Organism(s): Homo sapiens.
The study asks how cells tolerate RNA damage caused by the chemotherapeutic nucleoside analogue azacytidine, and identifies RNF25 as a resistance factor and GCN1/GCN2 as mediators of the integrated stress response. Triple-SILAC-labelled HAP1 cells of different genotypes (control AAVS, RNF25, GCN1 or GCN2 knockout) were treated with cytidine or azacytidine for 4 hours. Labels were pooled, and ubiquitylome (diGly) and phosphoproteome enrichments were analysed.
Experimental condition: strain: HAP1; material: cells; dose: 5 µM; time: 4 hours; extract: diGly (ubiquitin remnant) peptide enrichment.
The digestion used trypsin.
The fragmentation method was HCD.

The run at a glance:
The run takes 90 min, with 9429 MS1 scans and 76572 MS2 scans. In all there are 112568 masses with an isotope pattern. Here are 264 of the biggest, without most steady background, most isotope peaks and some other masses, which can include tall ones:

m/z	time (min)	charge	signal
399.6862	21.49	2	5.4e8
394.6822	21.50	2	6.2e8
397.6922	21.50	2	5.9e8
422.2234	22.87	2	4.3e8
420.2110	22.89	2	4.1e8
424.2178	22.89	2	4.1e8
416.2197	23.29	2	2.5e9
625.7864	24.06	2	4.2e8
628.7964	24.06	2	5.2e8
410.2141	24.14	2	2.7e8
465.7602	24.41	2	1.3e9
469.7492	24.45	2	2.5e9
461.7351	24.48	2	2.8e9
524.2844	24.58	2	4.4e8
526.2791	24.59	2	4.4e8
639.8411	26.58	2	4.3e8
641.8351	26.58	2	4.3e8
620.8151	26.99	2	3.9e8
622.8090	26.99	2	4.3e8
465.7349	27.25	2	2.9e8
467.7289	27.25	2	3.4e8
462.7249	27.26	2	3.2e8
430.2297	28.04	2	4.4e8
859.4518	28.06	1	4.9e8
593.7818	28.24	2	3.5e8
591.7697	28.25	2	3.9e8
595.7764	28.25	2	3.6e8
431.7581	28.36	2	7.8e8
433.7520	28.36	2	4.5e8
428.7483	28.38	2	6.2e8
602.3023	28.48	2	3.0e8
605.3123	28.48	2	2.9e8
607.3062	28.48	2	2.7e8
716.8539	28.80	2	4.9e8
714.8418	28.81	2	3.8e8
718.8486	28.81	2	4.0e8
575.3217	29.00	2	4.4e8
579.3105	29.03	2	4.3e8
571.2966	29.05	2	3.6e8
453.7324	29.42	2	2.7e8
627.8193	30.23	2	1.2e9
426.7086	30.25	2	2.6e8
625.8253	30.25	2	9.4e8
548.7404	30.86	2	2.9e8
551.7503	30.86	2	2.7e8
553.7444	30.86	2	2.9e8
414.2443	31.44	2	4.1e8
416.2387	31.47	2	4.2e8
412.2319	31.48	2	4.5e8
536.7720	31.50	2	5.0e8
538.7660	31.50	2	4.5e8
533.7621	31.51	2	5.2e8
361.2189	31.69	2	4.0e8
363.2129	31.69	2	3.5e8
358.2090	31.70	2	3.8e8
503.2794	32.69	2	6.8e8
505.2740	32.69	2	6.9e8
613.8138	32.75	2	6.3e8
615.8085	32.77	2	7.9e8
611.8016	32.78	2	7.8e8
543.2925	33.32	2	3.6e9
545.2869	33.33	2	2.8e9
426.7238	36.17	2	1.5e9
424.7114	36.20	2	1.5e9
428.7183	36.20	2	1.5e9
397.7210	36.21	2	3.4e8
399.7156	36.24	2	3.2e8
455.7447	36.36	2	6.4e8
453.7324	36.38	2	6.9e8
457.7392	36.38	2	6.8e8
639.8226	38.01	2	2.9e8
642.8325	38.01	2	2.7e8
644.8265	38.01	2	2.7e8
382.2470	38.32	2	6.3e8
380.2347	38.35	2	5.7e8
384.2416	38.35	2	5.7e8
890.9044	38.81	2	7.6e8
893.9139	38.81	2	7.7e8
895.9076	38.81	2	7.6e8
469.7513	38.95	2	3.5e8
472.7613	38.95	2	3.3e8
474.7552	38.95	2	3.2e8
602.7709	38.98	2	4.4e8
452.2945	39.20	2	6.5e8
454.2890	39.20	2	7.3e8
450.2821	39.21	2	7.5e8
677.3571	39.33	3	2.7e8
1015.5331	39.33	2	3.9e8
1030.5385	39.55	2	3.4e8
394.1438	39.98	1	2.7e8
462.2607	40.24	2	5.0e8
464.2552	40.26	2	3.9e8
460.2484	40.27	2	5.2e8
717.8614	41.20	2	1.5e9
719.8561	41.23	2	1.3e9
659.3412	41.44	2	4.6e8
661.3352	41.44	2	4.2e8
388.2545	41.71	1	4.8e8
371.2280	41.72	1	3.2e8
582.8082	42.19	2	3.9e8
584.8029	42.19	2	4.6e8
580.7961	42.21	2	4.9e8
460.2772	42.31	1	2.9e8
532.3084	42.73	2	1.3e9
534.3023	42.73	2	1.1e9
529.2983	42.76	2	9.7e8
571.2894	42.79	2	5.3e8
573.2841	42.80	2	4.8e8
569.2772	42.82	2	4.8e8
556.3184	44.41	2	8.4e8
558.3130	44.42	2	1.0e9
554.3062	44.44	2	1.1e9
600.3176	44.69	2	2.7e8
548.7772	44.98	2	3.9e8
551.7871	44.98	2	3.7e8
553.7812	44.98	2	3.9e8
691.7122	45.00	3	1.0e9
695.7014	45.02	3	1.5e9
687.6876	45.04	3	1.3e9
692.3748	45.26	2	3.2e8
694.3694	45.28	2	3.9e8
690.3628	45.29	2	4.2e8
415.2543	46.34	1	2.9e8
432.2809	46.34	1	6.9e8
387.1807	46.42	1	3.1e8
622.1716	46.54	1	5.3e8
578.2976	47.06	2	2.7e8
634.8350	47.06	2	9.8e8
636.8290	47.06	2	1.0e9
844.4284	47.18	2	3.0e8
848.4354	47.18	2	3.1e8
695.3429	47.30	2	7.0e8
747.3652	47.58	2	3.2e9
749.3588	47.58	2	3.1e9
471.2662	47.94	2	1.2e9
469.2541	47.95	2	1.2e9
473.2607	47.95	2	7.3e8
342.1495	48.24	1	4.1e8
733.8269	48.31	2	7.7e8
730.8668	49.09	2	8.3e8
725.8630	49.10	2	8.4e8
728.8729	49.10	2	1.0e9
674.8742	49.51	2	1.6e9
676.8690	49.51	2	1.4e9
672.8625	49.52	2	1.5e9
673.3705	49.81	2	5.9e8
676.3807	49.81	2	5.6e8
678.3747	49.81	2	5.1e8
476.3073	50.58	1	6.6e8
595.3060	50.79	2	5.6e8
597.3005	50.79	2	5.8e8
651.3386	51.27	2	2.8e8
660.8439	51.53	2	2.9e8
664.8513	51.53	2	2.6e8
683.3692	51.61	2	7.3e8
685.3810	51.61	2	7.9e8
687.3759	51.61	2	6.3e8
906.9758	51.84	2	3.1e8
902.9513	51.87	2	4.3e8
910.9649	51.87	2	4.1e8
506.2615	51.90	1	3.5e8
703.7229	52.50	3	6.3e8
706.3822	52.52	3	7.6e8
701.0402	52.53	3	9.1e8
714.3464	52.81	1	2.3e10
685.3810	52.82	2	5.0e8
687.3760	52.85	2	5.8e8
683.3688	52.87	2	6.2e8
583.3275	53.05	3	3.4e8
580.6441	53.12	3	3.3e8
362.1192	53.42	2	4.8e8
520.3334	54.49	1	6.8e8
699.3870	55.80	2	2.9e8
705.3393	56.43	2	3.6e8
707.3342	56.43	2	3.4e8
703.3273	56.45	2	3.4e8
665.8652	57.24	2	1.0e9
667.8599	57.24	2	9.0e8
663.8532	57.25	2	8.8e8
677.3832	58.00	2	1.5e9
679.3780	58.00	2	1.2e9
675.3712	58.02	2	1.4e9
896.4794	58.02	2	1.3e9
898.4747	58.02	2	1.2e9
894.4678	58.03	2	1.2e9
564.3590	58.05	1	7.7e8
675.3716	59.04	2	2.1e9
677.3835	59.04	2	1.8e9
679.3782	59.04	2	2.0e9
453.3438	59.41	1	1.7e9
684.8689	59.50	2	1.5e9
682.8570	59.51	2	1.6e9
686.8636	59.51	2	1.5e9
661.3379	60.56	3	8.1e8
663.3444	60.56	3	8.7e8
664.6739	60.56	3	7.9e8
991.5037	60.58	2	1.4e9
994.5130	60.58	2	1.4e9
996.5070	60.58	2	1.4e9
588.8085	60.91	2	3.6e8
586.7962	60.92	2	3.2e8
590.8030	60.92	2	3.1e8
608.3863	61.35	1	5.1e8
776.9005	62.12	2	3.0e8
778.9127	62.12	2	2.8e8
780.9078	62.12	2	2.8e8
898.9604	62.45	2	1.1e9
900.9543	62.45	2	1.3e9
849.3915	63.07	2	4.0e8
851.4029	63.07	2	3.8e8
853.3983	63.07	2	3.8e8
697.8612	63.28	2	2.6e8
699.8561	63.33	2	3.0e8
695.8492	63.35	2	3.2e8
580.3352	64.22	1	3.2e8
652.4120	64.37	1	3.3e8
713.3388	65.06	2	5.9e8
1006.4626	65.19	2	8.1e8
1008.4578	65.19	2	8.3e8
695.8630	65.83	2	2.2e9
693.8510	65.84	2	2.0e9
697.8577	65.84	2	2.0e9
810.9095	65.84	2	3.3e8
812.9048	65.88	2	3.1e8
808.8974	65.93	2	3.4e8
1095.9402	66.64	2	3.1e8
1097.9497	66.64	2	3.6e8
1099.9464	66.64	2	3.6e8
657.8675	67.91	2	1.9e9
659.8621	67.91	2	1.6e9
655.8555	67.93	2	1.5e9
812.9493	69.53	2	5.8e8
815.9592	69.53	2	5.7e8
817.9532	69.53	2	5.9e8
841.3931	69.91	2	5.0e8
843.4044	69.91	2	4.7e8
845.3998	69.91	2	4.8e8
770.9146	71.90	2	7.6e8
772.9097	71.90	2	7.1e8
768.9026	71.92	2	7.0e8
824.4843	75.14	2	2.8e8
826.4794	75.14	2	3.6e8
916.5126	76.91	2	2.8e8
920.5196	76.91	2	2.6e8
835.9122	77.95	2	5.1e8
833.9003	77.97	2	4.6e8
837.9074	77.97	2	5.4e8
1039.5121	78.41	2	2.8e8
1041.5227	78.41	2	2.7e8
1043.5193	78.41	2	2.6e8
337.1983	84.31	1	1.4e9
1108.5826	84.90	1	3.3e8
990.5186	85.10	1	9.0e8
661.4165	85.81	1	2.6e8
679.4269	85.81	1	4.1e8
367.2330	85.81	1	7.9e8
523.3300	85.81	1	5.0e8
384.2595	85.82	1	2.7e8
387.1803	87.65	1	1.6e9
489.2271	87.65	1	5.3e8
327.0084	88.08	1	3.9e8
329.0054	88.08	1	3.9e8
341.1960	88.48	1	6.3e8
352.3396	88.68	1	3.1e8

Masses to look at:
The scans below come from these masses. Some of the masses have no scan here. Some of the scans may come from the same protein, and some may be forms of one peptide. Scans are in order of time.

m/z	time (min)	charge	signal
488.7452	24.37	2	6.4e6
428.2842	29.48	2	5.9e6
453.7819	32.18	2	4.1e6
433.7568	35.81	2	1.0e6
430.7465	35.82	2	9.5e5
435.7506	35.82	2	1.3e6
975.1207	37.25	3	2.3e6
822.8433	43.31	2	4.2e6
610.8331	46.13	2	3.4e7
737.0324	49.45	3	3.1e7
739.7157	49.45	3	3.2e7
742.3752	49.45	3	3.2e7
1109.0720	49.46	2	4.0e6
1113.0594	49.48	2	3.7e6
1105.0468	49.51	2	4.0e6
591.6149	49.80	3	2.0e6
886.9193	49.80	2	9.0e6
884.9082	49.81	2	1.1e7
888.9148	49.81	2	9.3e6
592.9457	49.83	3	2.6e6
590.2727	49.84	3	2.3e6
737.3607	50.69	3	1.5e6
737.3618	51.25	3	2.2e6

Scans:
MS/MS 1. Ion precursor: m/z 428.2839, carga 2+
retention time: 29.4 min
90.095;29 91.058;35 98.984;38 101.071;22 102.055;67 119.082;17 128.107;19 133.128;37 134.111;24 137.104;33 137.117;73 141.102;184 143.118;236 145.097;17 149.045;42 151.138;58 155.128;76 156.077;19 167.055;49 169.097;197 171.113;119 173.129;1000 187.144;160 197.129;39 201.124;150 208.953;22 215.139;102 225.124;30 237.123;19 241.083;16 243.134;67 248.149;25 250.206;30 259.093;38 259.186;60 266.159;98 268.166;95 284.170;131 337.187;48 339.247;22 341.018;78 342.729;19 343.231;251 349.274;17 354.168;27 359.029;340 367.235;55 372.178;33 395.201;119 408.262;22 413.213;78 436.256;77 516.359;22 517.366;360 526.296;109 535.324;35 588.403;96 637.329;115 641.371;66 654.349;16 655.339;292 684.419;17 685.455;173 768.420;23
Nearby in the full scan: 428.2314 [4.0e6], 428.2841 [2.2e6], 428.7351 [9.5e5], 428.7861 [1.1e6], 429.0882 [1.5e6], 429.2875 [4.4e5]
Explained peaks:
y1 151.14
y2 250.21
y3 349.27
y5 517.37
y5++ 259.19
y6 588.40
y7 685.46
y7++ 343.23
b2 171.11
b3 268.17
b5 436.26
y1-H2O 133.13
y1-NH3 134.11
a2 143.12
a5 408.26
internal APAP 337.19
internal PAVV 367.24
internal PAPAVV 535.32
Shortlist:
1) VAPAPAVVK(+4.03) - 99%

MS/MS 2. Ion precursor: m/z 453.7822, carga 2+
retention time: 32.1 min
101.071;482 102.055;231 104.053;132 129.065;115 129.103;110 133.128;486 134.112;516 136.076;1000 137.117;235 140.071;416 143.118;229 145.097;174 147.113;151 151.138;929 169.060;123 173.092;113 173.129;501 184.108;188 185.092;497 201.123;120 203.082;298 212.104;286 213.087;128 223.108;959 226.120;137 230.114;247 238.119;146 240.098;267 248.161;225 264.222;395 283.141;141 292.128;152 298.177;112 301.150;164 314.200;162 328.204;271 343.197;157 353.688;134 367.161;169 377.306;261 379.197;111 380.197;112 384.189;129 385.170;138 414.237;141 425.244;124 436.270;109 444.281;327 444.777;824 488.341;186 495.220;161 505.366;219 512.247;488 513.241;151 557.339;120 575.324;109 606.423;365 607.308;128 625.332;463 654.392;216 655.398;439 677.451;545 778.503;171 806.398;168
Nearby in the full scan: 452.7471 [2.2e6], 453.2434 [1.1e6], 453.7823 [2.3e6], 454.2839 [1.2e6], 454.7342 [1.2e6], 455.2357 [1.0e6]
Explained peaks:
y1 151.14
y2 264.22
y3 377.31
y4 505.37
y6 677.45
y7 778.50
b2 230.11
b3 301.15
y1-H2O 133.13
y1-NH3 134.11
y4-NH3 488.34
b2-H2O 212.10
b2-NH3 213.09
b3-H2O 283.14
b4-H2O 384.19
b4-NH3 385.17
b5-H2O 512.25
b6-H2O 625.33
a1 101.07
p-H2O++ 444.78
internal TA-CO 145.10
internal TA 173.09
internal TQL 343.20
internal ATQL 414.24
Shortlist:
1) QTATQLLK(+4.03) - 99%

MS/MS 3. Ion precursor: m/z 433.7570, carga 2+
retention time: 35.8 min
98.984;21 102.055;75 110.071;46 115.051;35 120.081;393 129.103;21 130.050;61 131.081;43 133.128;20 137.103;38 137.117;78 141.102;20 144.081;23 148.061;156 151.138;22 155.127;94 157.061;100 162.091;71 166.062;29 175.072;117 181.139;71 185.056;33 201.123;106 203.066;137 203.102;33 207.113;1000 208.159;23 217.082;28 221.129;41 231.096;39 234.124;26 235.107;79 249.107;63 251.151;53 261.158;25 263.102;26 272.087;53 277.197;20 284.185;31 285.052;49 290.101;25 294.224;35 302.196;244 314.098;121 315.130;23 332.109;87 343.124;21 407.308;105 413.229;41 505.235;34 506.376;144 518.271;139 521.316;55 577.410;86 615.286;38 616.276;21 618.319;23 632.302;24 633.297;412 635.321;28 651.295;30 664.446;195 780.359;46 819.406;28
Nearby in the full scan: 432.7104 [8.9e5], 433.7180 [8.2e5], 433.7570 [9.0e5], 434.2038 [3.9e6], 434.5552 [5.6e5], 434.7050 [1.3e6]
Explained peaks:
y1 181.14
y2 294.22
y3 407.31
y4 506.38
y5 577.41
y6 664.45
b2 203.07
b3 290.10
y2-NH3 277.20
b2-H2O 185.06
b3-H2O 272.09
b4-H2O 343.12
a2 175.07
Shortlist:
1) SDSAVLLR(+6.02) - 99%

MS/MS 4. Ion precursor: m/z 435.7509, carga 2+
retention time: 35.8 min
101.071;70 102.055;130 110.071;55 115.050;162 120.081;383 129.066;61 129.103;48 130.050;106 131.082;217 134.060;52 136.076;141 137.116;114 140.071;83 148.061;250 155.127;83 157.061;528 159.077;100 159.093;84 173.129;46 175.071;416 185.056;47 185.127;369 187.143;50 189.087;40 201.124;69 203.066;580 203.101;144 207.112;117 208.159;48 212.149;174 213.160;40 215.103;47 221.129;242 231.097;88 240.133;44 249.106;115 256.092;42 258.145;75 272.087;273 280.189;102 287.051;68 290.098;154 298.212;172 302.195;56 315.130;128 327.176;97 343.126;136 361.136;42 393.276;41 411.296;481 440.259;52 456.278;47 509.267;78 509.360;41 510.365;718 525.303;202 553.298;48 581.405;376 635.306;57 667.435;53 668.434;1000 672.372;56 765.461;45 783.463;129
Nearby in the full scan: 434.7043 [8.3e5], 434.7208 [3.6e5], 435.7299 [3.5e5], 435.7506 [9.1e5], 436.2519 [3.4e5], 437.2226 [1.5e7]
Compared with scan 3, this peptide measures about 3.99 Da heavier. Shared peaks include that scan's b2 and b3. Shifted by that mass: that scan's y1 to 185.13, y2 to 298.21, y3 to 411.30, y4 to 510.37, y5 to 581.41.
Explained peaks:
y1 185.13
y2 298.21
y3 411.30
y4 510.37
y5 581.41
y6 668.43
y7 783.46
b2 203.07
b3 290.10
b4 361.14
b2-H2O 185.06
b3-H2O 272.09
b4-H2O 343.13
a2 175.07
internal SA-CO 131.08
internal SA 159.08
internal VL 213.16
internal SAV-H2O 240.13
internal SAV 258.15
Shortlist:
1) SDSAVLLR(+10.01) - 99%

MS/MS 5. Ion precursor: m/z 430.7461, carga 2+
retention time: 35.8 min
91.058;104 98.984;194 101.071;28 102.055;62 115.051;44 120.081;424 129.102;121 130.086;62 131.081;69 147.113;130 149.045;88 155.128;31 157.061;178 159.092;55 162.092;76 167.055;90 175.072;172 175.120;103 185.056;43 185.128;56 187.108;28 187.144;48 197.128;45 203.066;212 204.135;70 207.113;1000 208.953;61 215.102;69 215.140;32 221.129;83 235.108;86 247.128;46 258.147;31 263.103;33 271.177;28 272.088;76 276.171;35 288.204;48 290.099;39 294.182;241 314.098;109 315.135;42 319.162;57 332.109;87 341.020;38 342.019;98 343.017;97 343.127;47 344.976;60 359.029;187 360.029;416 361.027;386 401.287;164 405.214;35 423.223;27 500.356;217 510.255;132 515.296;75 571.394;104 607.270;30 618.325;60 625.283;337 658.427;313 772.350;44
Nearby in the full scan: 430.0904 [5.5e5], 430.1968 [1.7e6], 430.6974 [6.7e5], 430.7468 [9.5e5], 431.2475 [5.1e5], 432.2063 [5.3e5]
Against scan 3, the neutral mass is about 6.02 Da lighter. Shared peaks include that scan's b2 and b3. Shifted by that mass: that scan's y1 to 175.12, y2 to 288.20, y3 to 401.29, y4 to 500.36, y5 to 571.39.
Explained peaks:
y1 175.12
y2 288.20
y3 401.29
y4 500.36
y5 571.39
y6 658.43
b2 203.07
b3 290.10
y2-NH3 271.18
b2-H2O 185.06
b3-H2O 272.09
b4-H2O 343.13
a2 175.07
internal SAV 258.15
Shortlist:
1) SDSAVLLR - 99%

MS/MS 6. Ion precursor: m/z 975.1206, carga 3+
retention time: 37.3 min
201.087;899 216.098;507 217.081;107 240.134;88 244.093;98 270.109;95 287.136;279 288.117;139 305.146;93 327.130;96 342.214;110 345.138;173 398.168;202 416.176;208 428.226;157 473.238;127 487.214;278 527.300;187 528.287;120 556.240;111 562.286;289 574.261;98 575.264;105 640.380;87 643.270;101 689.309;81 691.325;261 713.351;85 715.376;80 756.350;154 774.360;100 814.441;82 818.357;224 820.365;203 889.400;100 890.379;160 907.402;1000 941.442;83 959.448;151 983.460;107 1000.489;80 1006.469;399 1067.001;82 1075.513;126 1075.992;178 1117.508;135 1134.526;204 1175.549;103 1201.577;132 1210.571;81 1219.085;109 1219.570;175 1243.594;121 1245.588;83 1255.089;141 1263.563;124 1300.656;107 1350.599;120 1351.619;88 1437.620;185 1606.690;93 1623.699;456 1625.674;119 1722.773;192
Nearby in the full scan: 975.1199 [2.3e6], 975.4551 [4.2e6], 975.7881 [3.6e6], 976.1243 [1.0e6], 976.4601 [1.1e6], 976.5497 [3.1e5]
Explained peaks:
y5 562.29
y6 691.33
y7 820.37
y8 907.40
y9 1006.47
y10 1134.53
y11 1263.56
y12 1350.60
y13 1437.62
y15 1623.70
y16 1722.77
y19++ 1075.51
y21++ 1175.55
y22++ 1219.09
b2 201.09
b3 288.12
b4 416.18
b5 487.21
b8 774.36
b10 959.45
b11 1201.58
b12 1300.66
b23++ 1245.59
y8-H2O 889.40
y8-NH3 890.38
y10-NH3 1117.51
y15-NH3 1606.69
y19-NH3++ 1067.00
y22-NH3++ 1210.57
b3-H2O 270.11
b4-H2O 398.17
b6-H2O 556.24
b7-H2O 643.27
b8-H2O 756.35
b10-H2O 941.44
internal SQ 216.10
internal ES 217.08
internal NE 244.09
internal SQA 287.14
internal ESQ-H2O 327.13
internal K(+114.04)V 342.21
internal ESQ 345.14
internal GQK(+114.04) 428.23
internal EKTN 473.24
Shortlist:
1) AESQASSLGQK(+114.04)VGESSEQVSEEKTNEA - 99%

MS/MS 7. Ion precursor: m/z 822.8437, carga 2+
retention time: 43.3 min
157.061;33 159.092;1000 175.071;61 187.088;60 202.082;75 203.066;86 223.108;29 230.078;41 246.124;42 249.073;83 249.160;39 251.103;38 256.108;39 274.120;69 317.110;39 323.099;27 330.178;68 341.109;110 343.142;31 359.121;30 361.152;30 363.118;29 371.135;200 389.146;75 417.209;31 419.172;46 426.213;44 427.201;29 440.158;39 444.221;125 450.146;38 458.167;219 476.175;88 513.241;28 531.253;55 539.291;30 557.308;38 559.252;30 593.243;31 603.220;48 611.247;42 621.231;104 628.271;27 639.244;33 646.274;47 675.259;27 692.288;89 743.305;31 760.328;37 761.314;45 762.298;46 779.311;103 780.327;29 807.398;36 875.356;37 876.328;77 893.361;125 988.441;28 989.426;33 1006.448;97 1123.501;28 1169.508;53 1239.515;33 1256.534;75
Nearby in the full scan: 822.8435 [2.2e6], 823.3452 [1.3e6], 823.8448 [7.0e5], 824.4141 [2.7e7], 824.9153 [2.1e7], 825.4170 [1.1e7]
Explained peaks:
y2 249.07
y3 363.12
y4 450.15
y5 692.29
y6 779.31
y7 893.36
y8 1006.45
y9 1169.51
y10 1256.53
b2 203.07
b3 389.15
b4 476.18
b5 639.24
y5-NH3 675.26
y6-H2O 761.31
y6-NH3 762.30
y7-H2O 875.36
y7-NH3 876.33
y8-H2O 988.44
y8-NH3 989.43
y10-NH3 1239.52
b3-H2O 371.14
b4-H2O 458.17
b5-H2O 621.23
a2 175.07
a3 361.15
a5 611.25
internal NS 202.08
internal SY-CO 223.11
internal ND 230.08
internal SW-CO 246.12
internal SY 251.10
internal SW-H2O 256.11
internal SW 274.12
internal SND 317.11
internal SK(+114.04) 330.18
internal SK(+114.04)S 417.21
internal NSK(+114.04)-H2O 426.21
internal NSK(+114.04) 444.22
internal NSK(+114.04)S 531.25
internal INSK(+114.04) 557.31
internal K(+114.04)SND 559.25
immonium W 159.09
Shortlist:
1) DSWSYINSK(+114.04)SNDD - 99%

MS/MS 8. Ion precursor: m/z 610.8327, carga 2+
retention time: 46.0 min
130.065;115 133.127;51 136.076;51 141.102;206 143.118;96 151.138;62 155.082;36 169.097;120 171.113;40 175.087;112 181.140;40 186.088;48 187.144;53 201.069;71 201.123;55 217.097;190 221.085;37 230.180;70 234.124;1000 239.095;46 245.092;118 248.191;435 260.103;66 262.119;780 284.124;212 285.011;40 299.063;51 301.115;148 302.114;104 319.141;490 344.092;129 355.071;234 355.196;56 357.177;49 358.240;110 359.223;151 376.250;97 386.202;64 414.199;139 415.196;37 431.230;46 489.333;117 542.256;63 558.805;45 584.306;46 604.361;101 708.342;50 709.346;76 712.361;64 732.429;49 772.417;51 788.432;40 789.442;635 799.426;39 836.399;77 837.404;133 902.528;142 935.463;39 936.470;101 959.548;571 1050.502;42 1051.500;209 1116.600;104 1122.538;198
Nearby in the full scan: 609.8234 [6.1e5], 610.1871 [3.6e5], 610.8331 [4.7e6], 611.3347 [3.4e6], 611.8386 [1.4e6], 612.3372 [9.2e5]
Explained peaks:
y1 151.14
y2 248.19
y3 376.25
y4 489.33
y5 604.36
y7 789.44
y8 902.53
y9 959.55
b2 262.12
b3 319.14
y1-H2O 133.13
y2-H2O 230.18
y3-H2O 358.24
y3-NH3 359.22
y7-NH3 772.42
b2-NH3 245.09
b3-NH3 302.11
b4-NH3 415.20
a2 234.12
internal GI-CO 143.12
internal GI 171.11
internal GQ 186.09
internal GQD 301.12
internal QDI 357.18
internal IGQD 414.20
Shortlist:
1) NFGIGQDIQPK(+4.03) - 99%

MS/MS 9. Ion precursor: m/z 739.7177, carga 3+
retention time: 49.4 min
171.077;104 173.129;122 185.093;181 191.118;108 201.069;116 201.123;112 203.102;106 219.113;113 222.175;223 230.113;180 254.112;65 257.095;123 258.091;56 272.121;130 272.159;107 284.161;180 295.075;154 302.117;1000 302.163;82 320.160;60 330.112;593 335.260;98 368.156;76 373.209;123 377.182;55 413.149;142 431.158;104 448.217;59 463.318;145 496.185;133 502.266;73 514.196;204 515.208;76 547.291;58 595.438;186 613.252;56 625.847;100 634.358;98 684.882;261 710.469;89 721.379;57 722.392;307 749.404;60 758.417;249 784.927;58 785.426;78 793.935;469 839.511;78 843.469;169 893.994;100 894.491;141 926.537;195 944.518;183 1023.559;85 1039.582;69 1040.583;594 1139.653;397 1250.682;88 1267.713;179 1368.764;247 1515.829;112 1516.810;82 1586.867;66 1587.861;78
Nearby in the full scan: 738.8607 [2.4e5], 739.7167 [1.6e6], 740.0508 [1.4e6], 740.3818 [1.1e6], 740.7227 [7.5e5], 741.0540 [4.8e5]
Explained peaks:
y2 222.18
y3 335.26
y5 463.32
y6 595.44
y7 710.47
y8 839.51
y9 926.54
y10 1040.58
y11 1139.65
y12 1267.71
y12++ 634.36
y13 1368.76
y13++ 684.88
y14 1515.83
y14++ 758.42
y15 1586.87
y15++ 793.94
y16++ 843.47
y17++ 893.99
y18++ 944.52
b2 330.11
b3 431.16
y10-NH3 1023.56
y12-NH3 1250.68
y12-NH3++ 625.85
y15-H2O++ 784.93
y15-NH3++ 785.43
b3-H2O 413.15
b4-H2O 514.20
a2 302.12
internal TV-CO 173.13
internal TT-H2O 185.09
internal AF-CO 191.12
internal TV 201.12
internal TT 203.10
internal AF 219.11
internal TQ 230.11
internal TVA 272.16
internal AFT 320.16
internal TTVA 373.21
internal FTQ 377.18
internal AFTQ 448.22
y17++ 13C 894.49
y15 13C 1587.86
Shortlist:
1) TC[+125.0477]TTVAFTQVNSEDK[+4.0251]GALAK[+4.0251] - 90%

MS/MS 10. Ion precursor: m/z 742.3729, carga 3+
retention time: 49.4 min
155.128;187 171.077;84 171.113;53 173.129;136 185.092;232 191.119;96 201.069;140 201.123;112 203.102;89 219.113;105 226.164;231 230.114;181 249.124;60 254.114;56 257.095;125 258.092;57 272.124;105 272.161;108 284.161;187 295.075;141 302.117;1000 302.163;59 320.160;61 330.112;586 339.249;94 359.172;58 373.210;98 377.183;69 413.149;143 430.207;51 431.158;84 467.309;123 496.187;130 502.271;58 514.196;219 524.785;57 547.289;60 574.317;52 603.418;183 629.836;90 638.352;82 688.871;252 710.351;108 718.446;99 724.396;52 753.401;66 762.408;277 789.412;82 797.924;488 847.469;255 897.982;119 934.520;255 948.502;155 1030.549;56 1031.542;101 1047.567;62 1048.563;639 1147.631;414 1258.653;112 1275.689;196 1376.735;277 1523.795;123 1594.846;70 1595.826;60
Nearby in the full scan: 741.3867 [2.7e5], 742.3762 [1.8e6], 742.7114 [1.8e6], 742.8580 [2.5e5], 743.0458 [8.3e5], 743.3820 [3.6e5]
Relative to scan 9, the neutral mass is about 7.97 Da heavier. Recurring here: that scan's b2 and b3. Shifted by that mass: scan 9's y6 to 603.42, y7 to 718.45, y9 to 934.52, y10 to 1048.56, y11 to 1147.63.
Explained peaks:
y1 155.13
y2 226.16
y3 339.25
y5 467.31
y6 603.42
y7 718.45
y9 934.52
y10 1048.56
y10++ 524.79
y11 1147.63
y11++ 574.32
y12 1275.69
y12++ 638.35
y13 1376.74
y13++ 688.87
y14 1523.80
y14++ 762.41
y15 1594.85
y15++ 797.92
y17++ 897.98
y18++ 948.50
b2 330.11
b3 431.16
y10-H2O 1030.55
y10-NH3 1031.54
y12-NH3 1258.65
y12-NH3++ 629.84
y14-H2O++ 753.40
y15-NH3++ 789.41
b3-H2O 413.15
b4-H2O 514.20
a2 302.12
internal VA 171.11
internal TV-CO 173.13
internal TT-H2O 185.09
internal AF-CO 191.12
internal TV 201.12
internal TT 203.10
internal AF 219.11
internal TQ 230.11
internal FT 249.12
internal TVA 272.16
internal AFT 320.16
internal FTQ-H2O 359.17
internal TTVA 373.21
internal FTQ 377.18
Shortlist:
1) TC[+125.0477]TTVAFTQVNSEDK[+8.0142]GALAK[+8.0142] - 90%

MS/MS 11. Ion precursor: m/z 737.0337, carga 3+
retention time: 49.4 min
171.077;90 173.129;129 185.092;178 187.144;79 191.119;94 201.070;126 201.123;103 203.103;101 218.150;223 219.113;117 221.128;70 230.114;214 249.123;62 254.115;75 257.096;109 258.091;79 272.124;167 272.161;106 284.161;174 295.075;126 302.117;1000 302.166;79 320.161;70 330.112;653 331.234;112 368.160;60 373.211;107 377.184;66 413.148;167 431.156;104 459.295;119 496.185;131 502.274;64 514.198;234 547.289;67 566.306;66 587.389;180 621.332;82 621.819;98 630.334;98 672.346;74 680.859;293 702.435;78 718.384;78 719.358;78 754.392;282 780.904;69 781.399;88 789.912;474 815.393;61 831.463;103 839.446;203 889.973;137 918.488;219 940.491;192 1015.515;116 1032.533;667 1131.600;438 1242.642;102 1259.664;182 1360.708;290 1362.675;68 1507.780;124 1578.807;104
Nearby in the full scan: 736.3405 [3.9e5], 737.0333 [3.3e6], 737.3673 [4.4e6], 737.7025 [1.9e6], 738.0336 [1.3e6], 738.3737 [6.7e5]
Compared with scan 9, the neutral mass is about 8.05 Da lighter. Shared peaks include scan 9's b2 and b3. Moved by the same mass: scan 9's y6 to 587.39, y8 to 831.46, y9 to 918.49, y10 to 1032.53, y11 to 1131.60.
Explained peaks:
y2 218.15
y3 331.23
y5 459.30
y6 587.39
y8 831.46
y9 918.49
y10 1032.53
y11 1131.60
y11++ 566.31
y12 1259.66
y12++ 630.33
y13 1360.71
y13++ 680.86
y14 1507.78
y14++ 754.39
y15 1578.81
y15++ 789.91
y16++ 839.45
y17++ 889.97
y18++ 940.49
b2 330.11
b3 431.16
y2-NH3 201.12
y10-NH3 1015.52
y12-NH3 1242.64
y12-H2O++ 621.33
y12-NH3++ 621.82
y13-NH3++ 672.35
y15-H2O++ 780.90
y15-NH3++ 781.40
b3-H2O 413.15
b4-H2O 514.20
a2 302.12
internal TT-H2O 185.09
internal AF-CO 191.12
internal TT 203.10
internal AF 219.11
internal FT-CO 221.13
internal TQ 230.11
internal FT 249.12
internal TVA 272.16
internal AFT 320.16
internal TTVA 373.21
internal FTQ 377.18
Shortlist:
1) TC[+125.0477]TTVAFTQVNSEDKGALAK - 90%

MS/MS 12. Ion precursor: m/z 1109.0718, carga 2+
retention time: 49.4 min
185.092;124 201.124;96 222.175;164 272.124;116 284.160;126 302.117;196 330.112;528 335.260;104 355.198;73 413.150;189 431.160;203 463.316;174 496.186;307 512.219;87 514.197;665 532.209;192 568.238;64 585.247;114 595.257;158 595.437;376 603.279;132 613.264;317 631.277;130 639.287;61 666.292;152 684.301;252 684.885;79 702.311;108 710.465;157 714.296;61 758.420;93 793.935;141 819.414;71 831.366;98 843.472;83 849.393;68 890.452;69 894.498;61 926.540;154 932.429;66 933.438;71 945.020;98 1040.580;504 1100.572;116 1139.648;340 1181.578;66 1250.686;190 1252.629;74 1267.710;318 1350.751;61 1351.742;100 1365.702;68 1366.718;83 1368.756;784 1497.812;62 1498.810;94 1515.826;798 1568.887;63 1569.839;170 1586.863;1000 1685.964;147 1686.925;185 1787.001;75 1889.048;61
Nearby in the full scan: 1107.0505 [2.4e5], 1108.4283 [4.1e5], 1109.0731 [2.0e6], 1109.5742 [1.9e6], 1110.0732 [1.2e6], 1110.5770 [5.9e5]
Same neutral mass as scan 9, in a different charge state and at about the same time. The peaks in common include that scan's y12, y13, y13++, y14, y14++, y15, y15++ and y16++.
Explained peaks:
y2 222.18
y3 335.26
y5 463.32
y6 595.44
y7 710.47
y9 926.54
y10 1040.58
y11 1139.65
y12 1267.71
y13 1368.76
y13++ 684.89
y14 1515.83
y14++ 758.42
y15 1586.86
y15++ 793.94
y16++ 843.47
y17 1787.00
b2 330.11
b3 431.16
b4 532.21
b5 631.28
b6 702.31
b7 849.39
y12-NH3 1250.69
y13-H2O 1350.75
y13-NH3 1351.74
y14-H2O 1497.81
y14-NH3 1498.81
y15-NH3 1569.84
b3-H2O 413.15
b4-H2O 514.20
b5-H2O 613.26
b6-H2O 684.30
b7-H2O 831.37
b8-H2O 932.43
b17-NH3++ 933.44
a2 302.12
a5 603.28
internal TV 201.12
Shortlist:
1) TC[+125.0477]TTVAFTQVNSEDK[+4.0251]GALAK[+4.0251] - 90%

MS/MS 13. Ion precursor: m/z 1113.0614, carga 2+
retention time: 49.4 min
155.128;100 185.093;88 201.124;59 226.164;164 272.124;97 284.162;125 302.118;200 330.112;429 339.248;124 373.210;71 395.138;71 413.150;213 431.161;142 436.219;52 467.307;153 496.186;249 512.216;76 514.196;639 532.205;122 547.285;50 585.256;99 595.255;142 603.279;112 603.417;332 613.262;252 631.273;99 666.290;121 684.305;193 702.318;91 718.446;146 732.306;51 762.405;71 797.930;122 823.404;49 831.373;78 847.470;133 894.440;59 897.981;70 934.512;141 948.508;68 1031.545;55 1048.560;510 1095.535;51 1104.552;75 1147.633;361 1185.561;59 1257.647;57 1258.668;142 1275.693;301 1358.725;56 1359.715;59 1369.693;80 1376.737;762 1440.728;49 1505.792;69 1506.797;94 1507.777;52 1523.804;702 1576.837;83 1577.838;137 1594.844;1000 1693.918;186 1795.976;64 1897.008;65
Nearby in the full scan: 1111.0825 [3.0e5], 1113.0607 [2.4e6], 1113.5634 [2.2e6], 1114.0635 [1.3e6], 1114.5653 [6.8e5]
The same neutral mass as scan 10, at another charge and at about the same time. The peaks in common include scan 10's y12, y13, y14, y14++, y15, y15++, y17++ and y18++.
Explained peaks:
y1 155.13
y2 226.16
y3 339.25
y5 467.31
y6 603.42
y7 718.45
y9 934.51
y10 1048.56
y11 1147.63
y12 1275.69
y13 1376.74
y14 1523.80
y14++ 762.41
y15 1594.84
y15++ 797.93
y16 1693.92
y17++ 897.98
y18++ 948.51
b2 330.11
b3 431.16
b4 532.21
b5 631.27
b6 702.32
y10-NH3 1031.55
y12-NH3 1258.67
y13-H2O 1358.73
y13-NH3 1359.72
y14-H2O 1505.79
y15-H2O 1576.84
b3-H2O 413.15
b4-H2O 514.20
b5-H2O 613.26
b6-H2O 684.31
b7-H2O 831.37
a2 302.12
a5 603.28
p-NH3++ 1104.55
internal TV 201.12
internal TTVA 373.21
y14-H2O 13C 1506.80
y15-H2O 13C 1577.84
Shortlist:
1) TC[+125.0477]TTVAFTQVNSEDK[+8.0142]GALAK[+8.0142] - 90%

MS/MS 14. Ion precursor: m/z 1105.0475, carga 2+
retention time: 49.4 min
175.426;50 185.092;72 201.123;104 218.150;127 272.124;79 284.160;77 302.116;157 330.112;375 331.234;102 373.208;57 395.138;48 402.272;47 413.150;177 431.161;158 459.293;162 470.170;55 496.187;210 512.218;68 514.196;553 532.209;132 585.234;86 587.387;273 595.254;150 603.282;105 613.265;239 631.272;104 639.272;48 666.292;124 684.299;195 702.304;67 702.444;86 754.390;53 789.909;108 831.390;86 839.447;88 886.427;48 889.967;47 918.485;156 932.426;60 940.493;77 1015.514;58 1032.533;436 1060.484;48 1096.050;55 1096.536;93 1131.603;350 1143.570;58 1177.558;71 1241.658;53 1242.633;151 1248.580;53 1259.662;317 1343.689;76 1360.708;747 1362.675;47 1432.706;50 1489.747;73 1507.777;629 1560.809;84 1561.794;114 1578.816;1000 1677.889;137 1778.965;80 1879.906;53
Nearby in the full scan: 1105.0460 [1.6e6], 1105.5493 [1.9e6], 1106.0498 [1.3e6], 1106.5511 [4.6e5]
The same neutral mass as scan 11, in a different charge state and at about the same time. Shared peaks include scan 11's y13, y14, y14++, y15, y15++, y16++, y17++ and y18++.
Explained peaks:
y2 218.15
y3 331.23
y4 402.27
y5 459.29
y6 587.39
y9 918.49
y10 1032.53
y11 1131.60
y12 1259.66
y13 1360.71
y14 1507.78
y14++ 754.39
y15 1578.82
y15++ 789.91
y16 1677.89
y16++ 839.45
y17++ 889.97
y18++ 940.49
b2 330.11
b3 431.16
b4 532.21
b5 631.27
b10 1177.56
y2-NH3 201.12
y10-NH3 1015.51
y12-H2O 1241.66
y12-NH3 1242.63
y13-NH3 1343.69
y15-H2O 1560.81
y15-NH3 1561.79
b3-H2O 413.15
b4-H2O 514.20
b5-H2O 613.27
b6-H2O 684.30
b8-H2O 932.43
b9-H2O 1060.48
a2 302.12
a5 603.28
p-H2O++ 1096.05
p-NH3++ 1096.54
internal TTVA 373.21
Shortlist:
1) TC[+125.0477]TTVAFTQVNSEDKGALAK - 90%

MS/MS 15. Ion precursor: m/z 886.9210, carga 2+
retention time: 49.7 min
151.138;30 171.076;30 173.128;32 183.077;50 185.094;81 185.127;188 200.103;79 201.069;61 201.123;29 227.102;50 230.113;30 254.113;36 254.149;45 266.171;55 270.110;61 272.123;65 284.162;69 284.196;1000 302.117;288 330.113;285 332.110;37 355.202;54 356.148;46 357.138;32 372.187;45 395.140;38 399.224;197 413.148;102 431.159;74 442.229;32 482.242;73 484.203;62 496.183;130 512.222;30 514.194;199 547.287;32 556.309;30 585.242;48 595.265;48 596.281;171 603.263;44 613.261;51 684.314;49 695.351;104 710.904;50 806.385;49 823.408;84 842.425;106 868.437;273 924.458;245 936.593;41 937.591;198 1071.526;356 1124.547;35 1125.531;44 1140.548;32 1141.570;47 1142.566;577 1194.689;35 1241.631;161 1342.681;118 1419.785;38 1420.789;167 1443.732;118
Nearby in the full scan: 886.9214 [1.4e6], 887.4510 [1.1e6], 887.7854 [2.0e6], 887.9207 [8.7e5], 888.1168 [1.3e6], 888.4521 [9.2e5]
Against scan 12, the neutral mass is about 444.30 Da lighter. Recurring here: scan 12's b2 and b3. Shifted by that mass: that scan's y6 to 151.14 (y1 here), y9 to 482.24 (y4 here), y10 to 596.28 (y5 here), y11 to 695.35 (y6 here), y12 to 823.41 (y7 here).
Explained peaks:
y1 151.14
y4 482.24
y5 596.28
y6 695.35
y7 823.41
y8 924.46
y9 1071.53
y10 1142.57
y11 1241.63
y12 1342.68
y13 1443.73
b2 330.11
b3 431.16
y7-NH3 806.39
y10-H2O 1124.55
y10-NH3 1125.53
b3-H2O 413.15
b4-H2O 514.19
b5-H2O 613.26
a2 302.12
internal TV-CO 173.13
internal TV 201.12
internal TQ 230.11
internal SED 332.11
Shortlist:
1) TC[+125.0477]TTVAFTQVNSEDK[+4.0251] - 90%

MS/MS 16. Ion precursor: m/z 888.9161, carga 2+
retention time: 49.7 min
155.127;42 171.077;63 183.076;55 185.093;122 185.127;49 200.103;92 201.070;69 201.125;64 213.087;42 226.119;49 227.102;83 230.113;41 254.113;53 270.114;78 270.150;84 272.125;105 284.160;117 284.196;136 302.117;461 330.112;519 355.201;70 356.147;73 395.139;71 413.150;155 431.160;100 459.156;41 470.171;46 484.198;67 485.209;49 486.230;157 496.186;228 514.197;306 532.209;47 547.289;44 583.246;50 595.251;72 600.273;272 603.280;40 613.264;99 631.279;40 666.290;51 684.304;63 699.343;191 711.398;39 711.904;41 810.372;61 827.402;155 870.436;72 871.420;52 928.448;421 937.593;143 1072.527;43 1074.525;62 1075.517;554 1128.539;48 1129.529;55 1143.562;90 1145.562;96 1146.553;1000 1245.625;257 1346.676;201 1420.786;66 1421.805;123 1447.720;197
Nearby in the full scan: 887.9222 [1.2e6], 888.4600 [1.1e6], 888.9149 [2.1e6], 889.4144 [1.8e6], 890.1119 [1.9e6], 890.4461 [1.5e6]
Against scan 10, this peptide measures about 448.28 Da lighter. The peaks in common include that scan's b2, b3 and y1. Shifted by that mass: that scan's y9 to 486.23 (y4 here), y10 to 600.27 (y5 here), y11 to 699.34 (y6 here), y12 to 827.40 (y7 here), y13 to 928.45 (y8 here).
Explained peaks:
y1 155.13
y4 486.23
y5 600.27
y6 699.34
y7 827.40
y8 928.45
y9 1075.52
y10 1146.55
y11 1245.63
y12 1346.68
y13 1447.72
b2 330.11
b3 431.16
b4 532.21
b5 631.28
y5-NH3 583.25
y7-NH3 810.37
y10-H2O 1128.54
y10-NH3 1129.53
b3-H2O 413.15
b4-H2O 514.20
b5-H2O 613.26
b6-H2O 684.30
a2 302.12
a5 603.28
internal TV 201.13
internal TQ 230.11
Shortlist:
1) TC[+125.0477]TTVAFTQVNSEDK[+8.0142] - 90%

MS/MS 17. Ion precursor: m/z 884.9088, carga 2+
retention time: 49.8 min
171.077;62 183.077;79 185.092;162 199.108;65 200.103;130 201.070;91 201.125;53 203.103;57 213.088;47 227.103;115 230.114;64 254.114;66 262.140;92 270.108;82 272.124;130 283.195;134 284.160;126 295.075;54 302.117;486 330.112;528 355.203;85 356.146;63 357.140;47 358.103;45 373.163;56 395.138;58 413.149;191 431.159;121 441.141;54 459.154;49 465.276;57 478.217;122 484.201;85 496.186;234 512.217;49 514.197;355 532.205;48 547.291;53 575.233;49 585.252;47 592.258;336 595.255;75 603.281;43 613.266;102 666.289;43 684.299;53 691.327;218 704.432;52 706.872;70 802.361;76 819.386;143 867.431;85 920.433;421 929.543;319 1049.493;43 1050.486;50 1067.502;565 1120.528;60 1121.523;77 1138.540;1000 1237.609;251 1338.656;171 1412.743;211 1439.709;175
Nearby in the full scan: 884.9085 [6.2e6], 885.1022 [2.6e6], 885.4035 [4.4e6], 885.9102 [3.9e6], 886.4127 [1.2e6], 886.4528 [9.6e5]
Compared with scan 15, this peptide measures about 4.02 Da lighter. Recurring here: scan 15's b2 and b3. Moved by the same mass: that scan's y4 to 478.22, y5 to 592.26, y6 to 691.33, y7 to 819.39, y8 to 920.43.
Explained peaks:
y2 262.14
y4 478.22
y5 592.26
y6 691.33
y7 819.39
y8 920.43
y9 1067.50
y10 1138.54
y11 1237.61
y12 1338.66
y13 1439.71
b2 330.11
b3 431.16
b4 532.21
y5-NH3 575.23
y7-NH3 802.36
y9-H2O 1049.49
y10-H2O 1120.53
y10-NH3 1121.52
b3-H2O 413.15
b4-H2O 514.20
b5-H2O 613.27
b6-H2O 684.30
a2 302.12
internal TT-H2O 185.09
internal TV 201.13
internal TT 203.10
internal TQ 230.11
Shortlist:
1) TC[+125.0477]TTVAFTQVNSEDK - 90%

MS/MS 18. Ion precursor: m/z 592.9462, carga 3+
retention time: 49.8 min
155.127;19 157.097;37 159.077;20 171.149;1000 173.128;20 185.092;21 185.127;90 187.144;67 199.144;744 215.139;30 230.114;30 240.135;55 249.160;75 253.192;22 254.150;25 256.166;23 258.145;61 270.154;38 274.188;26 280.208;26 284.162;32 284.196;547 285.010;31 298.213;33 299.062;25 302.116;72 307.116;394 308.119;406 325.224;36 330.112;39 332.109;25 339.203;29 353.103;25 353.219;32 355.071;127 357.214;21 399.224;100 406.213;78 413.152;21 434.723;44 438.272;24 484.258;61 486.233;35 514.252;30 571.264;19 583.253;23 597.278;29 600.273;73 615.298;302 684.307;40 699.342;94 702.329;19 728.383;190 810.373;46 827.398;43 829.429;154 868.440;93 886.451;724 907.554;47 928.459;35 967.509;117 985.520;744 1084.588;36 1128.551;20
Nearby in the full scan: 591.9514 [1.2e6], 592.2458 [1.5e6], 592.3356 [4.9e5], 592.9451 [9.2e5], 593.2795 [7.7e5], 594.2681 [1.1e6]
The same neutral mass as scan 16, at another charge and at about the same time. The peaks in common include that scan's b2, y1, y4, y5, y6, y7 and y8.
Explained peaks:
y1 155.13
y2 270.15
y4 486.23
y5 600.27
y6 699.34
y7 827.40
y8 928.46
b2 330.11
y5-NH3 583.25
y7-NH3 810.37
y10-H2O 1128.55
b3-H2O 413.15
b6-H2O 684.31
a2 302.12
Shortlist:
1) TC[+125.0477]TTVAFTQVNSEDK[+8.0142] - 90%

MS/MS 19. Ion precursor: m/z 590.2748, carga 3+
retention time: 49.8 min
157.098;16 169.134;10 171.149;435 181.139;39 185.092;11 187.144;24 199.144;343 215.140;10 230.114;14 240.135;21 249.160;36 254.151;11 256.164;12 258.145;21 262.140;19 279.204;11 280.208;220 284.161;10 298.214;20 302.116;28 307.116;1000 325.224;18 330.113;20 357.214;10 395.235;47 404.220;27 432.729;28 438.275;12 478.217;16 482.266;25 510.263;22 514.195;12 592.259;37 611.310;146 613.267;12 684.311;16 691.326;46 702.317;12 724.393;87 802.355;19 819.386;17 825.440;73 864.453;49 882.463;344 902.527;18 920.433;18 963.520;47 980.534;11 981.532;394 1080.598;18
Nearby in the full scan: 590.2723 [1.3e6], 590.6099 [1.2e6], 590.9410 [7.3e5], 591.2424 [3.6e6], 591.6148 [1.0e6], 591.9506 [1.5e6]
Same neutral mass as scan 17, at another charge and at about the same time. Recurring here: scan 17's b2, y2, y4, y5, y6, y7 and y8.
Explained peaks:
y2 262.14
y4 478.22
y5 592.26
y6 691.33
y7 819.39
y8 920.43
b2 330.11
b6 702.32
y7-NH3 802.36
b4-H2O 514.20
b5-H2O 613.27
b6-H2O 684.31
a2 302.12
Shortlist:
1) TC[+125.0477]TTVAFTQVNSEDK - 90%

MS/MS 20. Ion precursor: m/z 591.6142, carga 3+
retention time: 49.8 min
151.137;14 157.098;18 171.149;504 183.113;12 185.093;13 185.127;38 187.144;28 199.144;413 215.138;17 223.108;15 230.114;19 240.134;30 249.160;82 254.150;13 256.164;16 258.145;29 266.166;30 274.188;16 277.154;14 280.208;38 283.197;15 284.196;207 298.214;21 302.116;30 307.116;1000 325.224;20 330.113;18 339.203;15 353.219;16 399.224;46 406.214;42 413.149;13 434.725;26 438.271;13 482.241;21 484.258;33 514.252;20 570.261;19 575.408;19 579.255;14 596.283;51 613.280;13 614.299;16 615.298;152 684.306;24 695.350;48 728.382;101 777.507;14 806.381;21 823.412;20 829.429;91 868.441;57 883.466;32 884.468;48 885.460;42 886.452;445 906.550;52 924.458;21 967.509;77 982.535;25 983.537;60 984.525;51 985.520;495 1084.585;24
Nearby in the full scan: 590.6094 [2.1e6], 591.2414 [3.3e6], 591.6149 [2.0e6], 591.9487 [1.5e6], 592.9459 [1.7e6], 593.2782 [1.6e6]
The same neutral mass as scan 15, at another charge and at about the same time. Recurring here: that scan's b2, y1, y4, y5, y6, y7 and y8.
Explained peaks:
y1 151.14
y2 266.17
y4 482.24
y5 596.28
y6 695.35
y7 823.41
y8 924.46
b2 330.11
y5-NH3 579.26
y7-NH3 806.38
b3-H2O 413.15
b6-H2O 684.31
a2 302.12
Shortlist:
1) TC[+125.0477]TTVAFTQVNSEDK[+4.0251] - 90%

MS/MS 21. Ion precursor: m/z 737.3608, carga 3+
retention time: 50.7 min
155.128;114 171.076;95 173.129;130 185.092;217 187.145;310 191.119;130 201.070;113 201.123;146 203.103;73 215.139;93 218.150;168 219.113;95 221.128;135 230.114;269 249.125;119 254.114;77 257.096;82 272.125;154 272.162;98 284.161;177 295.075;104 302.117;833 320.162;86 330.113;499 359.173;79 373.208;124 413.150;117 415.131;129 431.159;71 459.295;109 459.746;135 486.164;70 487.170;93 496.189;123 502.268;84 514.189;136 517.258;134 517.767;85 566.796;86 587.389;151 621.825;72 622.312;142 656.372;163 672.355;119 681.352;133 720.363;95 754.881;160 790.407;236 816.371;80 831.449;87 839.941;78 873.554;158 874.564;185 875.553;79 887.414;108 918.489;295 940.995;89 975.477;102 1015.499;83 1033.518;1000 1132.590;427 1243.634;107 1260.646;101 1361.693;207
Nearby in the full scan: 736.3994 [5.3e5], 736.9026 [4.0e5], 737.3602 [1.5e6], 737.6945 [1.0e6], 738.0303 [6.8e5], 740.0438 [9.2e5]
Compared with scan 14, this peptide measures about 0.98 Da heavier. The peaks in common include that scan's b2, b3, y2, y5, y6 and y9. Moved by the same mass, divided by the ion's charge: that scan's y10 to 1033.52, y11 to 1132.59, y12 to 1260.65, y13 to 1361.69, y14++ to 754.88.
Explained peaks:
y2 218.15
y5 459.30
y6 587.39
y8 831.45
y9 918.49
y9++ 459.75
y10 1033.52
y10++ 517.26
y11 1132.59
y11++ 566.80
y12 1260.65
y13 1361.69
y13++ 681.35
y14++ 754.88
y15++ 790.41
y16++ 839.94
y18++ 941.00
b2 330.11
b3 431.16
y2-NH3 201.12
y10-H2O 1015.50
y12-NH3 1243.63
y12-H2O++ 621.83
y12-NH3++ 622.31
y13-H2O++ 672.36
b3-H2O 413.15
b4-H2O 514.19
a2 302.12
internal TT-H2O 185.09
internal AF-CO 191.12
internal TT 203.10
internal AF 219.11
internal FT-CO 221.13
internal TQ 230.11
internal FT 249.13
internal TVA 272.16
internal AFT 320.16
internal TTVA 373.21
Shortlist:
1) TC[+125.0477]TTVAFTQVN[+0.9840]SEDKGALAK - 90%

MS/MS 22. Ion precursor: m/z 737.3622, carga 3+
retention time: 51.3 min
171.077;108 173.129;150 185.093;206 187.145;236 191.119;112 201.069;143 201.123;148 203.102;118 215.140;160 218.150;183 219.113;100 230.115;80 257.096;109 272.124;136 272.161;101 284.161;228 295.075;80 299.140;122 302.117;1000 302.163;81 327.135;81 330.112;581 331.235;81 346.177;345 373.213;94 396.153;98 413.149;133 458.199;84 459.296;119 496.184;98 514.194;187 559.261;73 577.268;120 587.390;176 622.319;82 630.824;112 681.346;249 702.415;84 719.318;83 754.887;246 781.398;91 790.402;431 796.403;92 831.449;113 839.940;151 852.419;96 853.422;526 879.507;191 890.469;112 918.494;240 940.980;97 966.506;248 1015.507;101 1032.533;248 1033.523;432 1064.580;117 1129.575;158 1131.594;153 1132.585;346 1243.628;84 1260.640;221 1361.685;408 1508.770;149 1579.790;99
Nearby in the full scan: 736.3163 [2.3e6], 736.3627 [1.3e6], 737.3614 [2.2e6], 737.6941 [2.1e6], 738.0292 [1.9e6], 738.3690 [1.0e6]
Same precursor as scan 21. The peaks in common include scan 21's y11, y12, y13, y13++, y14++, y15++, y16++ and y18++.
Explained peaks:
y2 218.15
y3 331.24
y5 459.30
y6 587.39
y7 702.42
y8 831.45
y9 918.49
y10 1033.52
y11 1132.59
y12 1260.64
y12++ 630.82
y13 1361.69
y13++ 681.35
y14 1508.77
y14++ 754.89
y15 1579.79
y15++ 790.40
y16++ 839.94
y17++ 890.47
y18++ 940.98
b2 330.11
y2-NH3 201.12
y10-H2O 1015.51
y12-NH3 1243.63
y12-NH3++ 622.32
y15-H2O++ 781.40
b3-H2O 413.15
b4-H2O 514.19
a2 302.12
internal TT-H2O 185.09
internal AF-CO 191.12
internal TT 203.10
internal AF 219.11
internal TQ 230.12
internal TVA 272.16
Shortlist:
1) TC[+125.0477]TTVAFTQVN[+0.9840]SEDKGALAK - 70%
2) TC[+125.0477]TTVAFTQ[+0.9840]VNSEDKGALAK - 15%
The peaks do not settle the modification site.

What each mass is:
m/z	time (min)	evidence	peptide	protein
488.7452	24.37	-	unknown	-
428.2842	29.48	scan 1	VAPAPAVVK(+4.03)	RPL7A
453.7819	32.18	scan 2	QTATQLLK(+4.03)	RPL7A
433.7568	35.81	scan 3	SDSAVLLR(+6.02)	ITGA4
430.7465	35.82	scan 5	SDSAVLLR	ITGA4
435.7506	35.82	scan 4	SDSAVLLR(+10.01)	ITGA4
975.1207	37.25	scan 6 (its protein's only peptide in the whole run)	AESQASSLGQK(+114.04)VGESSEQVSEEKTNEA	ZEB1 (rests on one peptide)
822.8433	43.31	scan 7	DSWSYINSK(+114.04)SNDD	ITGA4
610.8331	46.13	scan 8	NFGIGQDIQPK(+4.03)	RPL7A
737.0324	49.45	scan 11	TC[+125.0477]TTVAFTQVNSEDKGALAK	RPL7A
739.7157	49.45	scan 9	TC[+125.0477]TTVAFTQVNSEDK[+4.0251]GALAK[+4.0251]	RPL7A
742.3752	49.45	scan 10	TC[+125.0477]TTVAFTQVNSEDK[+8.0142]GALAK[+8.0142]	RPL7A
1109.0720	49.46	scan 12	TC[+125.0477]TTVAFTQVNSEDK[+4.0251]GALAK[+4.0251]	RPL7A
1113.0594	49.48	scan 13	TC[+125.0477]TTVAFTQVNSEDK[+8.0142]GALAK[+8.0142]	RPL7A
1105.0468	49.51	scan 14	TC[+125.0477]TTVAFTQVNSEDKGALAK	RPL7A
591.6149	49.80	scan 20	TC[+125.0477]TTVAFTQVNSEDK[+4.0251]	RPL7A
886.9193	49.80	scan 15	TC[+125.0477]TTVAFTQVNSEDK[+4.0251]	RPL7A
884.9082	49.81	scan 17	TC[+125.0477]TTVAFTQVNSEDK	RPL7A
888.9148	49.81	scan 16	TC[+125.0477]TTVAFTQVNSEDK[+8.0142]	RPL7A
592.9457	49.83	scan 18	TC[+125.0477]TTVAFTQVNSEDK[+8.0142]	RPL7A
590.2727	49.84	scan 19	TC[+125.0477]TTVAFTQVNSEDK	RPL7A
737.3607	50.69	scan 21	TC[+125.0477]TTVAFTQVN[+0.9840]SEDKGALAK	RPL7A
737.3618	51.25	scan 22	TC[+125.0477]TTVAFTQVN[+0.9840]SEDKGALAK (site uncertain)	RPL7A

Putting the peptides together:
- Scans 1, 2, 8, 9, 10, 11, 12, 13, 14, 15, 16, 17, 18, 19, 20, 21 and 22: 5 peptides of Large ribosomal subunit protein eL8 (RPL7A, P62424). These scans cover residues 12-20, 38-48, 90-97 and 198-217 of its 266 residues.
- Scans 3, 4, 5 and 7: 2 peptides of Integrin alpha-4 (ITGA4, P13612). These scans cover residues 455-462 and 1020-1032 of its 1032 residues.